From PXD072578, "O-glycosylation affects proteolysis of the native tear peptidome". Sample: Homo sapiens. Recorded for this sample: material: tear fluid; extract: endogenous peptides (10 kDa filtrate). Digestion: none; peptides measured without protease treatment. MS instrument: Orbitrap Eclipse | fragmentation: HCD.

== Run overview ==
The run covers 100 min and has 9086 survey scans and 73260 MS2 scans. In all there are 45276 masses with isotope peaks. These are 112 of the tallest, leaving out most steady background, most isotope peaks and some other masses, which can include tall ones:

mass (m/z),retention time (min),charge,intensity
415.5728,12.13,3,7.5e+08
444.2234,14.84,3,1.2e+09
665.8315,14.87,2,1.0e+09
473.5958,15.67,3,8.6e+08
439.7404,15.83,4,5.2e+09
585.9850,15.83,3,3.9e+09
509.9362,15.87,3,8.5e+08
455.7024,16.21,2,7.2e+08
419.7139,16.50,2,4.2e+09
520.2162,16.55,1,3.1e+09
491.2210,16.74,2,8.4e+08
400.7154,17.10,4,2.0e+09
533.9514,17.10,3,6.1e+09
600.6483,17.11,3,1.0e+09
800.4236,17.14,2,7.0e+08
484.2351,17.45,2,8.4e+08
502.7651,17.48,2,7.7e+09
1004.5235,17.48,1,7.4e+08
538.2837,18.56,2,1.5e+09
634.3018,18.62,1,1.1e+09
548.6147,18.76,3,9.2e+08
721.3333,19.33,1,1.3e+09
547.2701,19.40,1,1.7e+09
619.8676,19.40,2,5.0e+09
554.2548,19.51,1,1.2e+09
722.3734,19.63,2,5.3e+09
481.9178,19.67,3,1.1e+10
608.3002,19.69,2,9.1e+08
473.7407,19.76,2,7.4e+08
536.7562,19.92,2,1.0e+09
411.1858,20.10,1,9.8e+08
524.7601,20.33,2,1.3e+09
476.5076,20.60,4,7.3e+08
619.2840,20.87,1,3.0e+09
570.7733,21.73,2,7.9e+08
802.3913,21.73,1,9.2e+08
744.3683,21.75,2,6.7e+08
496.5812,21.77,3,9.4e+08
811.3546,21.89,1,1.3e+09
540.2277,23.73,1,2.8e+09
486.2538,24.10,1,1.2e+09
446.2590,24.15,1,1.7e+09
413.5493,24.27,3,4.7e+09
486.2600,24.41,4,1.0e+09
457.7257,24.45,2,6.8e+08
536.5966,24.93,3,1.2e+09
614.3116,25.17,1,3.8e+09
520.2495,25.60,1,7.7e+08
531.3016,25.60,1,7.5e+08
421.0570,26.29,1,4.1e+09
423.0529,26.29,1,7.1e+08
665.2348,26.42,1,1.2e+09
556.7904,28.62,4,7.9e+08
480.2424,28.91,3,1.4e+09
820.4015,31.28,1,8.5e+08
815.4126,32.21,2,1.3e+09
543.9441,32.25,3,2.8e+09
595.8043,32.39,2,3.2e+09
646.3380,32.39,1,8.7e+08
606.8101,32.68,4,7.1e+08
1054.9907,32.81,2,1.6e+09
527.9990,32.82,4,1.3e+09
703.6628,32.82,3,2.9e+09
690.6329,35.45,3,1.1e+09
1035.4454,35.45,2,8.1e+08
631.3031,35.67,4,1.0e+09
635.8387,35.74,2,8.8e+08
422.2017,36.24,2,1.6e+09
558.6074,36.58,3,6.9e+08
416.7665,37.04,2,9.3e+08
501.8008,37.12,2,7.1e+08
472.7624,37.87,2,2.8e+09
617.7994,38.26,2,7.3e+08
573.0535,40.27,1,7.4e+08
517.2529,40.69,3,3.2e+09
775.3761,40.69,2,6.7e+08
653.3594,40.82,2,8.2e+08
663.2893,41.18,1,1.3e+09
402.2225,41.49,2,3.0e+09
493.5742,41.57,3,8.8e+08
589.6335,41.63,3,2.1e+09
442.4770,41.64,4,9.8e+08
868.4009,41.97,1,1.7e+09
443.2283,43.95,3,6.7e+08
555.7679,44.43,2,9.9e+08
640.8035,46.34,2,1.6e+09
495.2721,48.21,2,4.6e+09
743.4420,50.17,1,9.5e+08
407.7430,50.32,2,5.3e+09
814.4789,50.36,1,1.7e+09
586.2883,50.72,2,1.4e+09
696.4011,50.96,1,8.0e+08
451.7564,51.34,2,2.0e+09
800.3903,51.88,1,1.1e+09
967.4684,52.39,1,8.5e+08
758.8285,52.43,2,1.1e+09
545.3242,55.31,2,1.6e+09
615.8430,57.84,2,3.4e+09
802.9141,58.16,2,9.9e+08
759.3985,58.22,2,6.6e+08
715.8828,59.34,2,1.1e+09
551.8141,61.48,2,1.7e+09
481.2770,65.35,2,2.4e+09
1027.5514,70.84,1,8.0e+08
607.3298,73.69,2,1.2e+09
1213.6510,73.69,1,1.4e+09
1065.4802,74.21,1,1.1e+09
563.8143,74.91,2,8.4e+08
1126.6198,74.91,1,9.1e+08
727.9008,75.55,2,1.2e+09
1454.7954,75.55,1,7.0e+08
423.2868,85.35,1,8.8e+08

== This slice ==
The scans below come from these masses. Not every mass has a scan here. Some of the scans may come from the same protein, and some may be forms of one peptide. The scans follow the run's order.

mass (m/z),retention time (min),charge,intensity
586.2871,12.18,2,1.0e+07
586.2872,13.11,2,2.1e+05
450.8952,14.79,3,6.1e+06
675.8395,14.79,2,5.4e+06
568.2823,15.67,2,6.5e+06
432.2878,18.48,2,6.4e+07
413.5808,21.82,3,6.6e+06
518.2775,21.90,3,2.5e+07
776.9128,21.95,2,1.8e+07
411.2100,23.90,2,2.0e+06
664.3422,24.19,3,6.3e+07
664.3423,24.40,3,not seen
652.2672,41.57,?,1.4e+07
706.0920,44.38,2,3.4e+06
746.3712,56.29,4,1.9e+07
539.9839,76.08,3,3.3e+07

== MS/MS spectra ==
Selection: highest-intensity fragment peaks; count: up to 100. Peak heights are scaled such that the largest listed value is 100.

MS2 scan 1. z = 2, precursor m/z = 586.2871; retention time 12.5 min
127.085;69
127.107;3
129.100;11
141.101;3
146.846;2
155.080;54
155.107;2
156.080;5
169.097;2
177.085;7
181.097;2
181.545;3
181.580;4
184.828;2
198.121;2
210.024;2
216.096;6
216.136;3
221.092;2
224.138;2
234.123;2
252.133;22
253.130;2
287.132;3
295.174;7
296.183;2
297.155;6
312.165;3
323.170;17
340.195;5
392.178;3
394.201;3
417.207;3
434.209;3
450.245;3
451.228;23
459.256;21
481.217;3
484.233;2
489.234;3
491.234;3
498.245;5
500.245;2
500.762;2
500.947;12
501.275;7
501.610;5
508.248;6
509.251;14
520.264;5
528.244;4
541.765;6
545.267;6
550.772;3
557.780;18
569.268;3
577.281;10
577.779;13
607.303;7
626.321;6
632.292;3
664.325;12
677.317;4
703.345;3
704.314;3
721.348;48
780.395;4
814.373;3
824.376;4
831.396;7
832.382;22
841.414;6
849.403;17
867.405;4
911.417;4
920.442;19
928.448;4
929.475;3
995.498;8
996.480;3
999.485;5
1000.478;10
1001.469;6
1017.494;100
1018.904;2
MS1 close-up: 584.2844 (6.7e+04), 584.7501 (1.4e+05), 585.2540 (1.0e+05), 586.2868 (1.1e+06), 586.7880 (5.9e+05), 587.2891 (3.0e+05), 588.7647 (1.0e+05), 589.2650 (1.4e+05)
Top candidate: GPPAQGGSKSQSA [firm]
Fragment matches:
127.085 a2
141.101 internal-PA-CO
155.080 b2
169.097 internal-PA
177.085 y2
216.096 internal-SQ
224.138 a3
234.123 b3-H2O
252.133 b3
287.132 y3-H2O
295.174 a4
297.155 internal-PAQ
323.170 b4
392.178 y4
434.209 b5-NH3
451.228 b5
498.245 b11(2+)
500.245 y11-H2O(2+)
508.248 b6
509.251 y11(2+)
520.264 y5
541.765 b12(2+)
557.780 y12(2+)
577.281 precursor-H2O(2+)
577.779 precursor-NH3(2+)
607.303 y6
664.325 y7
703.345 y8-H2O
704.314 y8-NH3
721.348 y8
780.395 b9
831.396 y9-H2O
832.382 y9-NH3
849.403 y9
920.442 y10
995.498 b11
999.485 y11-H2O
1000.478 y11-NH3
1017.494 y11

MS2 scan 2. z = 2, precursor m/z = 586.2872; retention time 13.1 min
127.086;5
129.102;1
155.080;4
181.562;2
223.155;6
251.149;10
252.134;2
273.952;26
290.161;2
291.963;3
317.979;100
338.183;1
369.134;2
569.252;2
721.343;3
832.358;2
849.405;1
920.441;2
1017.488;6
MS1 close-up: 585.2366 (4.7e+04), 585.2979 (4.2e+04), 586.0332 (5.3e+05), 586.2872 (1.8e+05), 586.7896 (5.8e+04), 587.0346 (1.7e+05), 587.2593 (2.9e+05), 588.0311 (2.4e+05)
Same precursor as scan 1. The peaks in common include that scan's b2, b3, y8, y9, y10 and y11.
Top candidate: GPPAQGGSKSQSA [good]
Fragment matches:
127.086 a2
155.080 b2
252.134 b3
721.343 y8
849.405 y9
920.441 y10
1017.488 y11

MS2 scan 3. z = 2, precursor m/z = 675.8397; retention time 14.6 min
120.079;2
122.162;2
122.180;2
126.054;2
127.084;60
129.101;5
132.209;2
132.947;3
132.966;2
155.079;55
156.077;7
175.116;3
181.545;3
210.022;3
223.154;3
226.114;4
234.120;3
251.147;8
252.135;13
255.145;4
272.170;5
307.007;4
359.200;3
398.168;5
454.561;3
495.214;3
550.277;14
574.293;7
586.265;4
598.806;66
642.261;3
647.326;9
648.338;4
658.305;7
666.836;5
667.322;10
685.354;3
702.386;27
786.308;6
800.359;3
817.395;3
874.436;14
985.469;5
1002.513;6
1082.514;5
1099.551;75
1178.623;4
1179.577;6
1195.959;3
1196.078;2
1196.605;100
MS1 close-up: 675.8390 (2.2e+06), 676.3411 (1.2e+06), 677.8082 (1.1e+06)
Top candidate: GPPPQGDKSQSPR [firm]
Fragment matches:
155.079 b2
175.116 y1
234.120 b3-H2O
252.135 b3
255.145 y2-NH3
272.170 y2
359.200 y3
398.168 internal-PQGD
550.277 y10(2+)
574.293 y5
598.806 y11(2+)
647.326 y12(2+)
666.836 precursor-H2O(2+)
667.322 precursor-NH3(2+)
685.354 y6-NH3
702.386 y6
874.436 y8
985.469 y9-NH3
1002.513 y9
1082.514 y10-NH3
1099.551 y10
1179.577 y11-NH3
1196.605 y11

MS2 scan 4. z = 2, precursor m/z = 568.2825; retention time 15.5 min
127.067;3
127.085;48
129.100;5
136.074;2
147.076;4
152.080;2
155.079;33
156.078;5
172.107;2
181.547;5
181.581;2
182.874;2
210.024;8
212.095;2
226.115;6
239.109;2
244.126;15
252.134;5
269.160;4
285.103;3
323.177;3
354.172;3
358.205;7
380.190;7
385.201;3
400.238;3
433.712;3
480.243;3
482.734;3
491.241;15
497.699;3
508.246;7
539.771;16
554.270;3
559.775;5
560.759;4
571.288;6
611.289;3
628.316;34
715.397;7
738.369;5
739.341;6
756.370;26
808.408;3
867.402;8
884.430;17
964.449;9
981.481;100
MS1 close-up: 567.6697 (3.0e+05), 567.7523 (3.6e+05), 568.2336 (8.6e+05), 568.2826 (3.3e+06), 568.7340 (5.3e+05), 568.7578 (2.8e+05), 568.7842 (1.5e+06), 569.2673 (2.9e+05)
Top candidate: GPPQQGGNRPQ [firm]
Fragment matches:
127.085 a2
147.076 y1
155.079 b2
226.115 y2-H2O
244.126 y2
252.134 b3
354.172 internal-PQQ
380.190 b4
482.734 y9-NH3(2+)
491.241 y9(2+)
508.246 b5
539.771 y10(2+)
554.270 y5-NH3
559.775 precursor-NH3(2+)
571.288 y5
611.289 y6-NH3
628.316 y6
739.341 y7-NH3
756.370 y7
867.402 y8-NH3
884.430 y8
964.449 y9-NH3
981.481 y9

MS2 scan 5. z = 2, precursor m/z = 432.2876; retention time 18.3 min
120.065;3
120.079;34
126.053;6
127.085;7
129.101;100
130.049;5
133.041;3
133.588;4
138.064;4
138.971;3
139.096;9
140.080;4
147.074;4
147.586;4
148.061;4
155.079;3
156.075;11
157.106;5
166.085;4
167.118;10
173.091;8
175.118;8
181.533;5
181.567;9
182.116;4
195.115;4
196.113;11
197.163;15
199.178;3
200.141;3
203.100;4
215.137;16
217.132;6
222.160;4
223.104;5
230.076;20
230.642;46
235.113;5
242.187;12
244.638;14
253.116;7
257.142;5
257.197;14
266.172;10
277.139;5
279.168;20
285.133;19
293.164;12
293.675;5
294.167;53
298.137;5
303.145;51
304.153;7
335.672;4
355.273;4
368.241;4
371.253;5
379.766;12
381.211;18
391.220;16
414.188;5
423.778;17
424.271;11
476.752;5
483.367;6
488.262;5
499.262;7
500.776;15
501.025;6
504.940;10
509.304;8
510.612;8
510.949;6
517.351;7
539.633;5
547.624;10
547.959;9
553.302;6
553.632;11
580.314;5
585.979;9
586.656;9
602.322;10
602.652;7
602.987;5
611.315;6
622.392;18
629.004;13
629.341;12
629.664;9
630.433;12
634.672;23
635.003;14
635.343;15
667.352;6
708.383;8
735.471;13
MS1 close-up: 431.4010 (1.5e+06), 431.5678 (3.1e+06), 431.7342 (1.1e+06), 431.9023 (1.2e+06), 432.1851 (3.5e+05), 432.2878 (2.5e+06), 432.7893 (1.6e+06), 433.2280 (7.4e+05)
Top candidate: KLLKKFS [good]
Fragment matches:
120.079 F immonium
242.187 b2
253.116 y2
355.273 b3
368.241 y6(2+)
371.253 b6-NH3(2+)
379.766 b6(2+)
381.211 y3
423.778 precursor-NH3(2+)
483.367 b4
509.304 y4
622.392 y5
735.471 y6

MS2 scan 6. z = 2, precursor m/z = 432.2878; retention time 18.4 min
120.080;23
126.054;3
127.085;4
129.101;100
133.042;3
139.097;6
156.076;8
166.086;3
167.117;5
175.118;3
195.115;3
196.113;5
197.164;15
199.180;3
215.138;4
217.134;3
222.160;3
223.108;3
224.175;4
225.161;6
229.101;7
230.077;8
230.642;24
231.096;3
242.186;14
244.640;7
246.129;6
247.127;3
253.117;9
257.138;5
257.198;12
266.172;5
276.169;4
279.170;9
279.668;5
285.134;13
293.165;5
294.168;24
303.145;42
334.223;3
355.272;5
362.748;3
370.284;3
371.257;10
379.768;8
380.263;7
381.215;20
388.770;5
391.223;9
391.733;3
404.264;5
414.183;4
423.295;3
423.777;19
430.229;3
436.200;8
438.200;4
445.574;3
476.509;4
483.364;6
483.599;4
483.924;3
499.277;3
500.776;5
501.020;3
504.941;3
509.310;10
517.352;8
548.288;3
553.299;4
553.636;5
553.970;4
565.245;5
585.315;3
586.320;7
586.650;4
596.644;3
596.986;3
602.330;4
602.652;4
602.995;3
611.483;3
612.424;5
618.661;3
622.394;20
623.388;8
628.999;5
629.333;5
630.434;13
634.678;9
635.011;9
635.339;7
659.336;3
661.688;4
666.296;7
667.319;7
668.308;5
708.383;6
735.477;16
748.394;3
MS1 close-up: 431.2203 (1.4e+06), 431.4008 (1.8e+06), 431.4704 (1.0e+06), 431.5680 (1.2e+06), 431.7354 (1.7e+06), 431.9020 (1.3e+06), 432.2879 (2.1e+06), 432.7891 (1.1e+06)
Same precursor as scan 5 and at about the same time. The peaks in common include scan 5's b3, b4, b6(2+), y2, y3, y4, y5 and y6.
Top candidate: KLLKKFS [good]
Fragment matches:
120.080 F immonium
224.175 b2-H2O
225.161 b2-NH3
242.186 b2
253.117 y2
355.272 b3
370.284 internal-LKK
371.257 b6-NH3(2+)
379.768 b6(2+)
381.215 y3
404.264 internal-KKF
423.777 precursor-NH3(2+)
483.364 b4
509.310 y4
517.352 internal-LKKF
622.394 y5
735.477 y6

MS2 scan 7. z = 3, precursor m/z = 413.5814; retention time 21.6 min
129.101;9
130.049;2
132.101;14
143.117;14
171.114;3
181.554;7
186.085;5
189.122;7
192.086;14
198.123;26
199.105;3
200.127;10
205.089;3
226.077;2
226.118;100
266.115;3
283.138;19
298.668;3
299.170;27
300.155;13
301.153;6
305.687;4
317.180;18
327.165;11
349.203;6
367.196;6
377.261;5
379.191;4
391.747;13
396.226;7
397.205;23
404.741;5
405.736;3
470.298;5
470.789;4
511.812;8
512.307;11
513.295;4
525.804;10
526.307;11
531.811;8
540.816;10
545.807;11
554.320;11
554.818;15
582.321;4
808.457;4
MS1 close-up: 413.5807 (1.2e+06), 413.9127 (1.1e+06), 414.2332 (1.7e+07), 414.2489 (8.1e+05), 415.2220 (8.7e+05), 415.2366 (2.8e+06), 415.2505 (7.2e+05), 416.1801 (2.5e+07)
Top candidate: LGQPLTGRRAGL [tentative]; alternatively ANLPIRQRTGI [speculative]
Fragment matches (top candidate):
132.101 y1
143.117 a2
171.114 b2
189.122 y2
283.138 internal-GQP
299.170 b3
379.191 b4-NH3
396.226 b4
470.789 y9(2+)
525.804 b10(2+)
526.307 y10-NH3(2+)
545.807 b11-NH3(2+)
554.320 b11(2+)
554.818 y11-NH3(2+)

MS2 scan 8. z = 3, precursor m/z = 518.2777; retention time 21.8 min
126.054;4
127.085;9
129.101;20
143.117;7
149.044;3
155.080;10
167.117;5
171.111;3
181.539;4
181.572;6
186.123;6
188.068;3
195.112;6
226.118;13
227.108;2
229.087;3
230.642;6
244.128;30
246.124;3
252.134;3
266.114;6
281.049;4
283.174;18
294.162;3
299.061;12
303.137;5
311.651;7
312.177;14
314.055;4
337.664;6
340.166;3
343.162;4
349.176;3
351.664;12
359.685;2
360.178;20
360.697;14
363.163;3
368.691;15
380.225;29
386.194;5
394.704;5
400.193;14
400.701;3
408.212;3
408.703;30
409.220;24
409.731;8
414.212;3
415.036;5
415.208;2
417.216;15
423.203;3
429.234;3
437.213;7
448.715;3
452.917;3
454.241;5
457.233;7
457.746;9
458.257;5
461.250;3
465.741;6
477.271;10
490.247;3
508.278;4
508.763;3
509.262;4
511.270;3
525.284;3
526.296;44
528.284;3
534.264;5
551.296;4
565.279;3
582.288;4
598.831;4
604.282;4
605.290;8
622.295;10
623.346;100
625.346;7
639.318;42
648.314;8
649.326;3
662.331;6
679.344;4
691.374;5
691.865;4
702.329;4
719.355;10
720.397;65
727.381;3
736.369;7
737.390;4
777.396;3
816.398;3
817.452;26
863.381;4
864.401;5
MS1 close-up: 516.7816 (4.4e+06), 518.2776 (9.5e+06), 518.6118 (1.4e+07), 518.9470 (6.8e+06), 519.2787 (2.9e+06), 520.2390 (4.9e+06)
Top candidate: GGNKPQGPPPPPGKPQ [firm]
Fragment matches:
127.085 internal-GP-CO
155.080 internal-GP
167.117 internal-PP-CO
186.123 internal-GK
195.112 internal-PP
226.118 y2-H2O
244.128 y2
252.134 internal-GPP
283.174 internal-PGK
311.651 b7-NH3(2+)
312.177 y6(2+)
340.166 b4-NH3
359.685 b8-H2O(2+)
360.178 b8-NH3(2+)
360.697 y7(2+)
368.691 b8(2+)
380.225 internal-PPGK
408.212 b9-H2O(2+)
408.703 b9-NH3(2+)
417.216 b9(2+)
437.213 b5-NH3
454.241 b5
457.233 b10-NH3(2+)
465.741 b10(2+)
509.262 y5-NH3
526.296 y5
565.279 b6-NH3
582.288 b6
598.831 y12(2+)
622.295 b7-NH3
623.346 y6
639.318 b7
719.355 b8-NH3
720.397 y7
736.369 b8
816.398 b9-NH3
817.452 y8

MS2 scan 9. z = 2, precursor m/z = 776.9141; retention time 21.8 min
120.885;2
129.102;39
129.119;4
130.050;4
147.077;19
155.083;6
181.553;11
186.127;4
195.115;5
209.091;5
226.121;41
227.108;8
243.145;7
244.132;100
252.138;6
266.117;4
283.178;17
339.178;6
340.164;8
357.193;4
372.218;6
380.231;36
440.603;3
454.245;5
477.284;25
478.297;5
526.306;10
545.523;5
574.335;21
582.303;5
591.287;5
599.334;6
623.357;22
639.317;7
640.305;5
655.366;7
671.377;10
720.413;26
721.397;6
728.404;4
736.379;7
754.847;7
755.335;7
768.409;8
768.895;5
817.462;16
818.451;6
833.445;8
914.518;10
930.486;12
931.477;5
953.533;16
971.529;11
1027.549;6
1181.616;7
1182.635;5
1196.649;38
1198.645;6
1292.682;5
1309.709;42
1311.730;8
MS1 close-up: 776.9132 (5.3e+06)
The same neutral mass as scan 8, in a different charge state and at about the same time. Shared peaks include scan 8's b5, b7, b8, y2, y5, y6, y7 and y8.
Top candidate: GGNKPQGPPPPPGKPQ [firm]
Fragment matches:
130.050 y1-NH3
147.077 y1
155.083 internal-GP
186.127 internal-GK
195.115 internal-PP
226.121 y2-H2O
227.108 y2-NH3
243.145 internal-NK
244.132 y2
252.138 internal-GPP
283.178 internal-PGK
339.178 b4-H2O
340.164 b4-NH3
357.193 b4
380.231 internal-PPGK
454.245 b5
477.284 internal-PPPGK
526.306 y5
574.335 internal-PPPPGK
582.303 b6
623.357 y6
639.317 b7
655.366 b14(2+)
720.413 y7
736.379 b8
768.409 precursor-NH3(2+)
817.462 y8
833.445 b9
914.518 y9
930.486 b10
971.529 y10
1027.549 b11
1181.616 b13
1196.649 y12
1292.682 b14-NH3
1309.709 b14

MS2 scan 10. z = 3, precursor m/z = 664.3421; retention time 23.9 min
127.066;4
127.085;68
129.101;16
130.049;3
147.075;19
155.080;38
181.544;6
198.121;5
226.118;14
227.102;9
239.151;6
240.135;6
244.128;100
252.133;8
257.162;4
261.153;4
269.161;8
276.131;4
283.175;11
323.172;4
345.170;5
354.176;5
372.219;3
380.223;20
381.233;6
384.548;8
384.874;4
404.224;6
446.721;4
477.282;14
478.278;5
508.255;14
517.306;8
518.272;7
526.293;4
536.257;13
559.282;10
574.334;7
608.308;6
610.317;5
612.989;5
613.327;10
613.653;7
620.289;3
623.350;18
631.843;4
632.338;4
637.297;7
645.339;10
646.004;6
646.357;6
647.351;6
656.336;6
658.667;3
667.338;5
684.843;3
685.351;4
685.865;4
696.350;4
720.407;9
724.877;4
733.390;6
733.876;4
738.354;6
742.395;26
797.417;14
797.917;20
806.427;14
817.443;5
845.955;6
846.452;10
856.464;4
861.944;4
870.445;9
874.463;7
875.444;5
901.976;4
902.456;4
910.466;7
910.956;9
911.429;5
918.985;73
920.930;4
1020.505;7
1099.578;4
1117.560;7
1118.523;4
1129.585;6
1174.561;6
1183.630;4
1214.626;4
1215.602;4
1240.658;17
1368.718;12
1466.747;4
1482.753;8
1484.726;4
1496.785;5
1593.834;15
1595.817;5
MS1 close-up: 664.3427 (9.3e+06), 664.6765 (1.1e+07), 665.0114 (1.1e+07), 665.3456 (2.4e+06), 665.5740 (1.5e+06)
Relative to scan 4, this peptide measures about 855.45 Da heavier. Shared peaks include scan 4's b2, b3, b5, y1 and y2. Moved by the same mass, divided by the ion's charge: scan 4's y9(2+) to 918.985 (y18(2+) here).
Top candidate: GPPQQGGNRPQGPPPPGKPQ [firm]
Fragment matches:
127.085 a2
130.049 y1-NH3
147.075 y1
155.080 b2
226.118 y2-H2O
227.102 y2-NH3
244.128 y2
252.133 b3
283.175 internal-PGK
323.172 internal-PPQ
354.176 internal-PQQ
372.219 y3
446.721 b9(2+)
477.282 internal-PPPGK
508.255 b5
526.293 y5
559.282 b11(2+)
574.334 internal-PPPPGK
612.989 y18(3+)
613.327 y18(3+) iso1
623.350 y6
645.339 y19(3+)
658.667 precursor-NH3(3+)
684.843 b14(2+)
685.351 b14(2+) iso1
720.407 y7
733.876 y15-NH3(2+)
742.395 y15(2+)
797.917 y16-NH3(2+)
806.427 y16(2+)
817.443 y8
861.944 y17-NH3(2+)
870.445 y17(2+)
874.463 y9
910.466 y18-NH3(2+)
918.985 y18(2+)
1099.578 y11
1117.560 b11
1174.561 b12
1466.747 y15-NH3

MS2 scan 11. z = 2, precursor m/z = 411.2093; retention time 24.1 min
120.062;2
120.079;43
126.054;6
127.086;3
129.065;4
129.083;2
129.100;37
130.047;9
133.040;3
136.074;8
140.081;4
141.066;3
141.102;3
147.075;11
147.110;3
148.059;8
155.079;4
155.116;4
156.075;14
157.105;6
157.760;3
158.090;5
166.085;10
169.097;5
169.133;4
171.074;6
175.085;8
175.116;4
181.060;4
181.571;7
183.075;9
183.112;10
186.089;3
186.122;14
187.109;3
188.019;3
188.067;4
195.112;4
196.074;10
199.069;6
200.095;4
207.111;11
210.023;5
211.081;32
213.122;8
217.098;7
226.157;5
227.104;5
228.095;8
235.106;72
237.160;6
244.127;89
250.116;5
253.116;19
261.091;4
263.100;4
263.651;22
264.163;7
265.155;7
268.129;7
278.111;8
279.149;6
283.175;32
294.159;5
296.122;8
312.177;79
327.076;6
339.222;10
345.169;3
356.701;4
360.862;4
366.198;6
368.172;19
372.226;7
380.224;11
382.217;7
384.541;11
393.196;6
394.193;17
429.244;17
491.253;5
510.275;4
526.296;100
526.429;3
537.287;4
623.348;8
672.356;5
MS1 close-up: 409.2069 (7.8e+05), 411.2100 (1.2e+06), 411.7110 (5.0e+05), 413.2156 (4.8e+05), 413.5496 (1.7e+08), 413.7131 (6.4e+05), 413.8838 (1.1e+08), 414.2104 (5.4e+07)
Top candidate: (-17.03)-QSPPGKPQ [good]
Fragment matches:
129.065 y1-H2O
130.047 y1-NH3
147.075 y1
171.074 a2
181.060 b2-H2O
199.069 b2
227.104 y2-NH3
244.127 y2
263.651 y5(2+)
268.129 a3
278.111 b3-H2O
283.175 internal-PGK
296.122 b3
312.177 y6(2+)
372.226 y3
380.224 internal-PPGK
429.244 y4
526.296 y5
623.348 y6

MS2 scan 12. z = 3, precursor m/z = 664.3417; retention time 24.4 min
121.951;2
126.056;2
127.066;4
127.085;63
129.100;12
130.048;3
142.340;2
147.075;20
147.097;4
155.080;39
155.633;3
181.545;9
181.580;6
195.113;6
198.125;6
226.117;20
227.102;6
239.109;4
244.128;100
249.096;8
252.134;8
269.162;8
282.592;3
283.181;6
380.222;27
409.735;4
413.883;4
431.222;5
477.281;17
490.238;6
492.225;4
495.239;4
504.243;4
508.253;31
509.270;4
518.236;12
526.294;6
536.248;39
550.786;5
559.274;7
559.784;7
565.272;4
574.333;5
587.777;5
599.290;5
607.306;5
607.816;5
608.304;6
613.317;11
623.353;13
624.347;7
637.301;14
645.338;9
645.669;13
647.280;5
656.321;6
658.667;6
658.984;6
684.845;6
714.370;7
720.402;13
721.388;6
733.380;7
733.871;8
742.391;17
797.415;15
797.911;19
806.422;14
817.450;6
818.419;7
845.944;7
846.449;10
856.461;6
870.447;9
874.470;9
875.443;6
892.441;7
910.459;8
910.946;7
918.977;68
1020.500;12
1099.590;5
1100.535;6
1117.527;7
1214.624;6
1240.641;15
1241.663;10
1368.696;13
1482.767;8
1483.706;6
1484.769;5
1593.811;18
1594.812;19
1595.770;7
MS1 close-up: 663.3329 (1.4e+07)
Same precursor as scan 10 and at about the same time. The peaks in common include that scan's y8, y9, y11, y15(2+), y16(2+), y17(2+), y18(2+) and y19(3+).
Top candidate: GPPQQGGNRPQGPPPPGKPQ [firm]
Fragment matches:
127.085 a2
130.048 y1-NH3
147.075 y1
155.080 b2
195.113 internal-PP
226.117 y2-H2O
227.102 y2-NH3
244.128 y2
252.134 b3
477.281 internal-PPPGK
490.238 b5-H2O
508.253 b5
509.270 y5-NH3
526.294 y5
559.274 b11(2+)
565.272 b6
574.333 internal-PPPPGK
623.353 y6
645.338 y19(3+)
645.669 y19(3+) iso1
658.667 precursor-NH3(3+)
684.845 b14(2+)
720.402 y7
733.380 b15(2+)
733.871 y15-NH3(2+)
742.391 y15(2+)
797.911 y16-NH3(2+)
806.422 y16(2+)
817.450 y8
870.447 y17(2+)
874.470 y9
892.441 b9
910.459 y18-NH3(2+)
918.977 y18(2+)
1099.590 y11
1100.535 b11-NH3
1368.696 b14
1594.812 y16-NH3

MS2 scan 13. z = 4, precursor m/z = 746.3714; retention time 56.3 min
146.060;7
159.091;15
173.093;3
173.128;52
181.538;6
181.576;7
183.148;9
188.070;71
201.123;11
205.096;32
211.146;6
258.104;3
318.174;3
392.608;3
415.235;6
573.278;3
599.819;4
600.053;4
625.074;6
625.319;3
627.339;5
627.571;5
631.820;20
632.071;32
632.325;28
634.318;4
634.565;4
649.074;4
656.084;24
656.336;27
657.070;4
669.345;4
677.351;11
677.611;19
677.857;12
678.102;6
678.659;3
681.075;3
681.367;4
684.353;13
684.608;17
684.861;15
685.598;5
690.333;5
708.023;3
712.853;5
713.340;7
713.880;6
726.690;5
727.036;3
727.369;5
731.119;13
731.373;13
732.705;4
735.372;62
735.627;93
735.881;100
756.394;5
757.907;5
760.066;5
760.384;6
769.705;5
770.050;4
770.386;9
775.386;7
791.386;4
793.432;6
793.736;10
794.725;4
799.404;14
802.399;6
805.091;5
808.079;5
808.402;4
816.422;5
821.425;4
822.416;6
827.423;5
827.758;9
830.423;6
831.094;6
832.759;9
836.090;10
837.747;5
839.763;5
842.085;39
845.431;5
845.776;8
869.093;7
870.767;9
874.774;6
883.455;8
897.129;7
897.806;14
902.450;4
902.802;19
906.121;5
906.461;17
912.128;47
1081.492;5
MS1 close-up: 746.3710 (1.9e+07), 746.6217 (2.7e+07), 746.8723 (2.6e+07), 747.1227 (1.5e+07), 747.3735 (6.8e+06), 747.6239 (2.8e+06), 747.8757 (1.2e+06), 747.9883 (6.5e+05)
Top candidate: unidentified

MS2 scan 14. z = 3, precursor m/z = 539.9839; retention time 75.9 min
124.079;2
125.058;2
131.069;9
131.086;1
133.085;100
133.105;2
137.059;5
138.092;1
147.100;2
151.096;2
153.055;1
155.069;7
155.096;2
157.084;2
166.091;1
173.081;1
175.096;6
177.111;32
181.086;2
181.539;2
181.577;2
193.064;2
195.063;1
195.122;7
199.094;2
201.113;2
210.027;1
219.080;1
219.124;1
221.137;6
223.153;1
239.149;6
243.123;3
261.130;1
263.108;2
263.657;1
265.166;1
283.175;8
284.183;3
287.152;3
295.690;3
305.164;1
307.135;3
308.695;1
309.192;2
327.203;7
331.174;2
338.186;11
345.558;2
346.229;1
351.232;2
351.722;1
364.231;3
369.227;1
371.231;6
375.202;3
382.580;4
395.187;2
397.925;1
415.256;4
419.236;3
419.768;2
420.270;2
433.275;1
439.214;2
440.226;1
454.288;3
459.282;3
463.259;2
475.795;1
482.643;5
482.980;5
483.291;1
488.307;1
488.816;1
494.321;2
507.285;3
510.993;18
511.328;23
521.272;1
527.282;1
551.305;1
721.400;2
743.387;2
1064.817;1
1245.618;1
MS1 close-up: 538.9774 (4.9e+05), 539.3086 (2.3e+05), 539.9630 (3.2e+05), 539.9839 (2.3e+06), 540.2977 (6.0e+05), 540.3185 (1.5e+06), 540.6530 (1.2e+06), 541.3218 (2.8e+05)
Top candidate: no peptide assigned

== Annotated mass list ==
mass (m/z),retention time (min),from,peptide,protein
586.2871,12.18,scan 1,GPPAQGGSKSQSA,PRB1
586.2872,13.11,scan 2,GPPAQGGSKSQSA,PRB1
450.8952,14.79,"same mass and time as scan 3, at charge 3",GPPPQGDKSQSPR,PRB1
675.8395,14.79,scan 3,GPPPQGDKSQSPR,PRB1
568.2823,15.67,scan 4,GPPQQGGNRPQ,PRB1
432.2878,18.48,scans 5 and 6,KLLKKFS,-
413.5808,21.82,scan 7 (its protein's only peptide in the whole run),LGQPLTGRRAGL (only a guess),"PTCD3, if the peptide is right (rests on one peptide)"
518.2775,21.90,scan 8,GGNKPQGPPPPPGKPQ,PRB1
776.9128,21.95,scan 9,GGNKPQGPPPPPGKPQ,PRB1
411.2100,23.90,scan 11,(-17.03)-QSPPGKPQ,PRB1
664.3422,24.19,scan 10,GPPQQGGNRPQGPPPPGKPQ,PRB1
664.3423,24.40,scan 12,GPPQQGGNRPQGPPPPGKPQ,PRB1
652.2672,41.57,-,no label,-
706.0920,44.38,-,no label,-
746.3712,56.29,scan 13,no label,-
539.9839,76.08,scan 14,no label,-

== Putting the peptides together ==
- Scans 1, 2, 3, 4, 8, 9, 10, 11 and 12: 6 peptides of Basic salivary proline-rich protein 1 (PRB1, P04280). These scans cover residues 43-58, 140-152, 242-261, 274-281 and 323-335 of its 392 residues.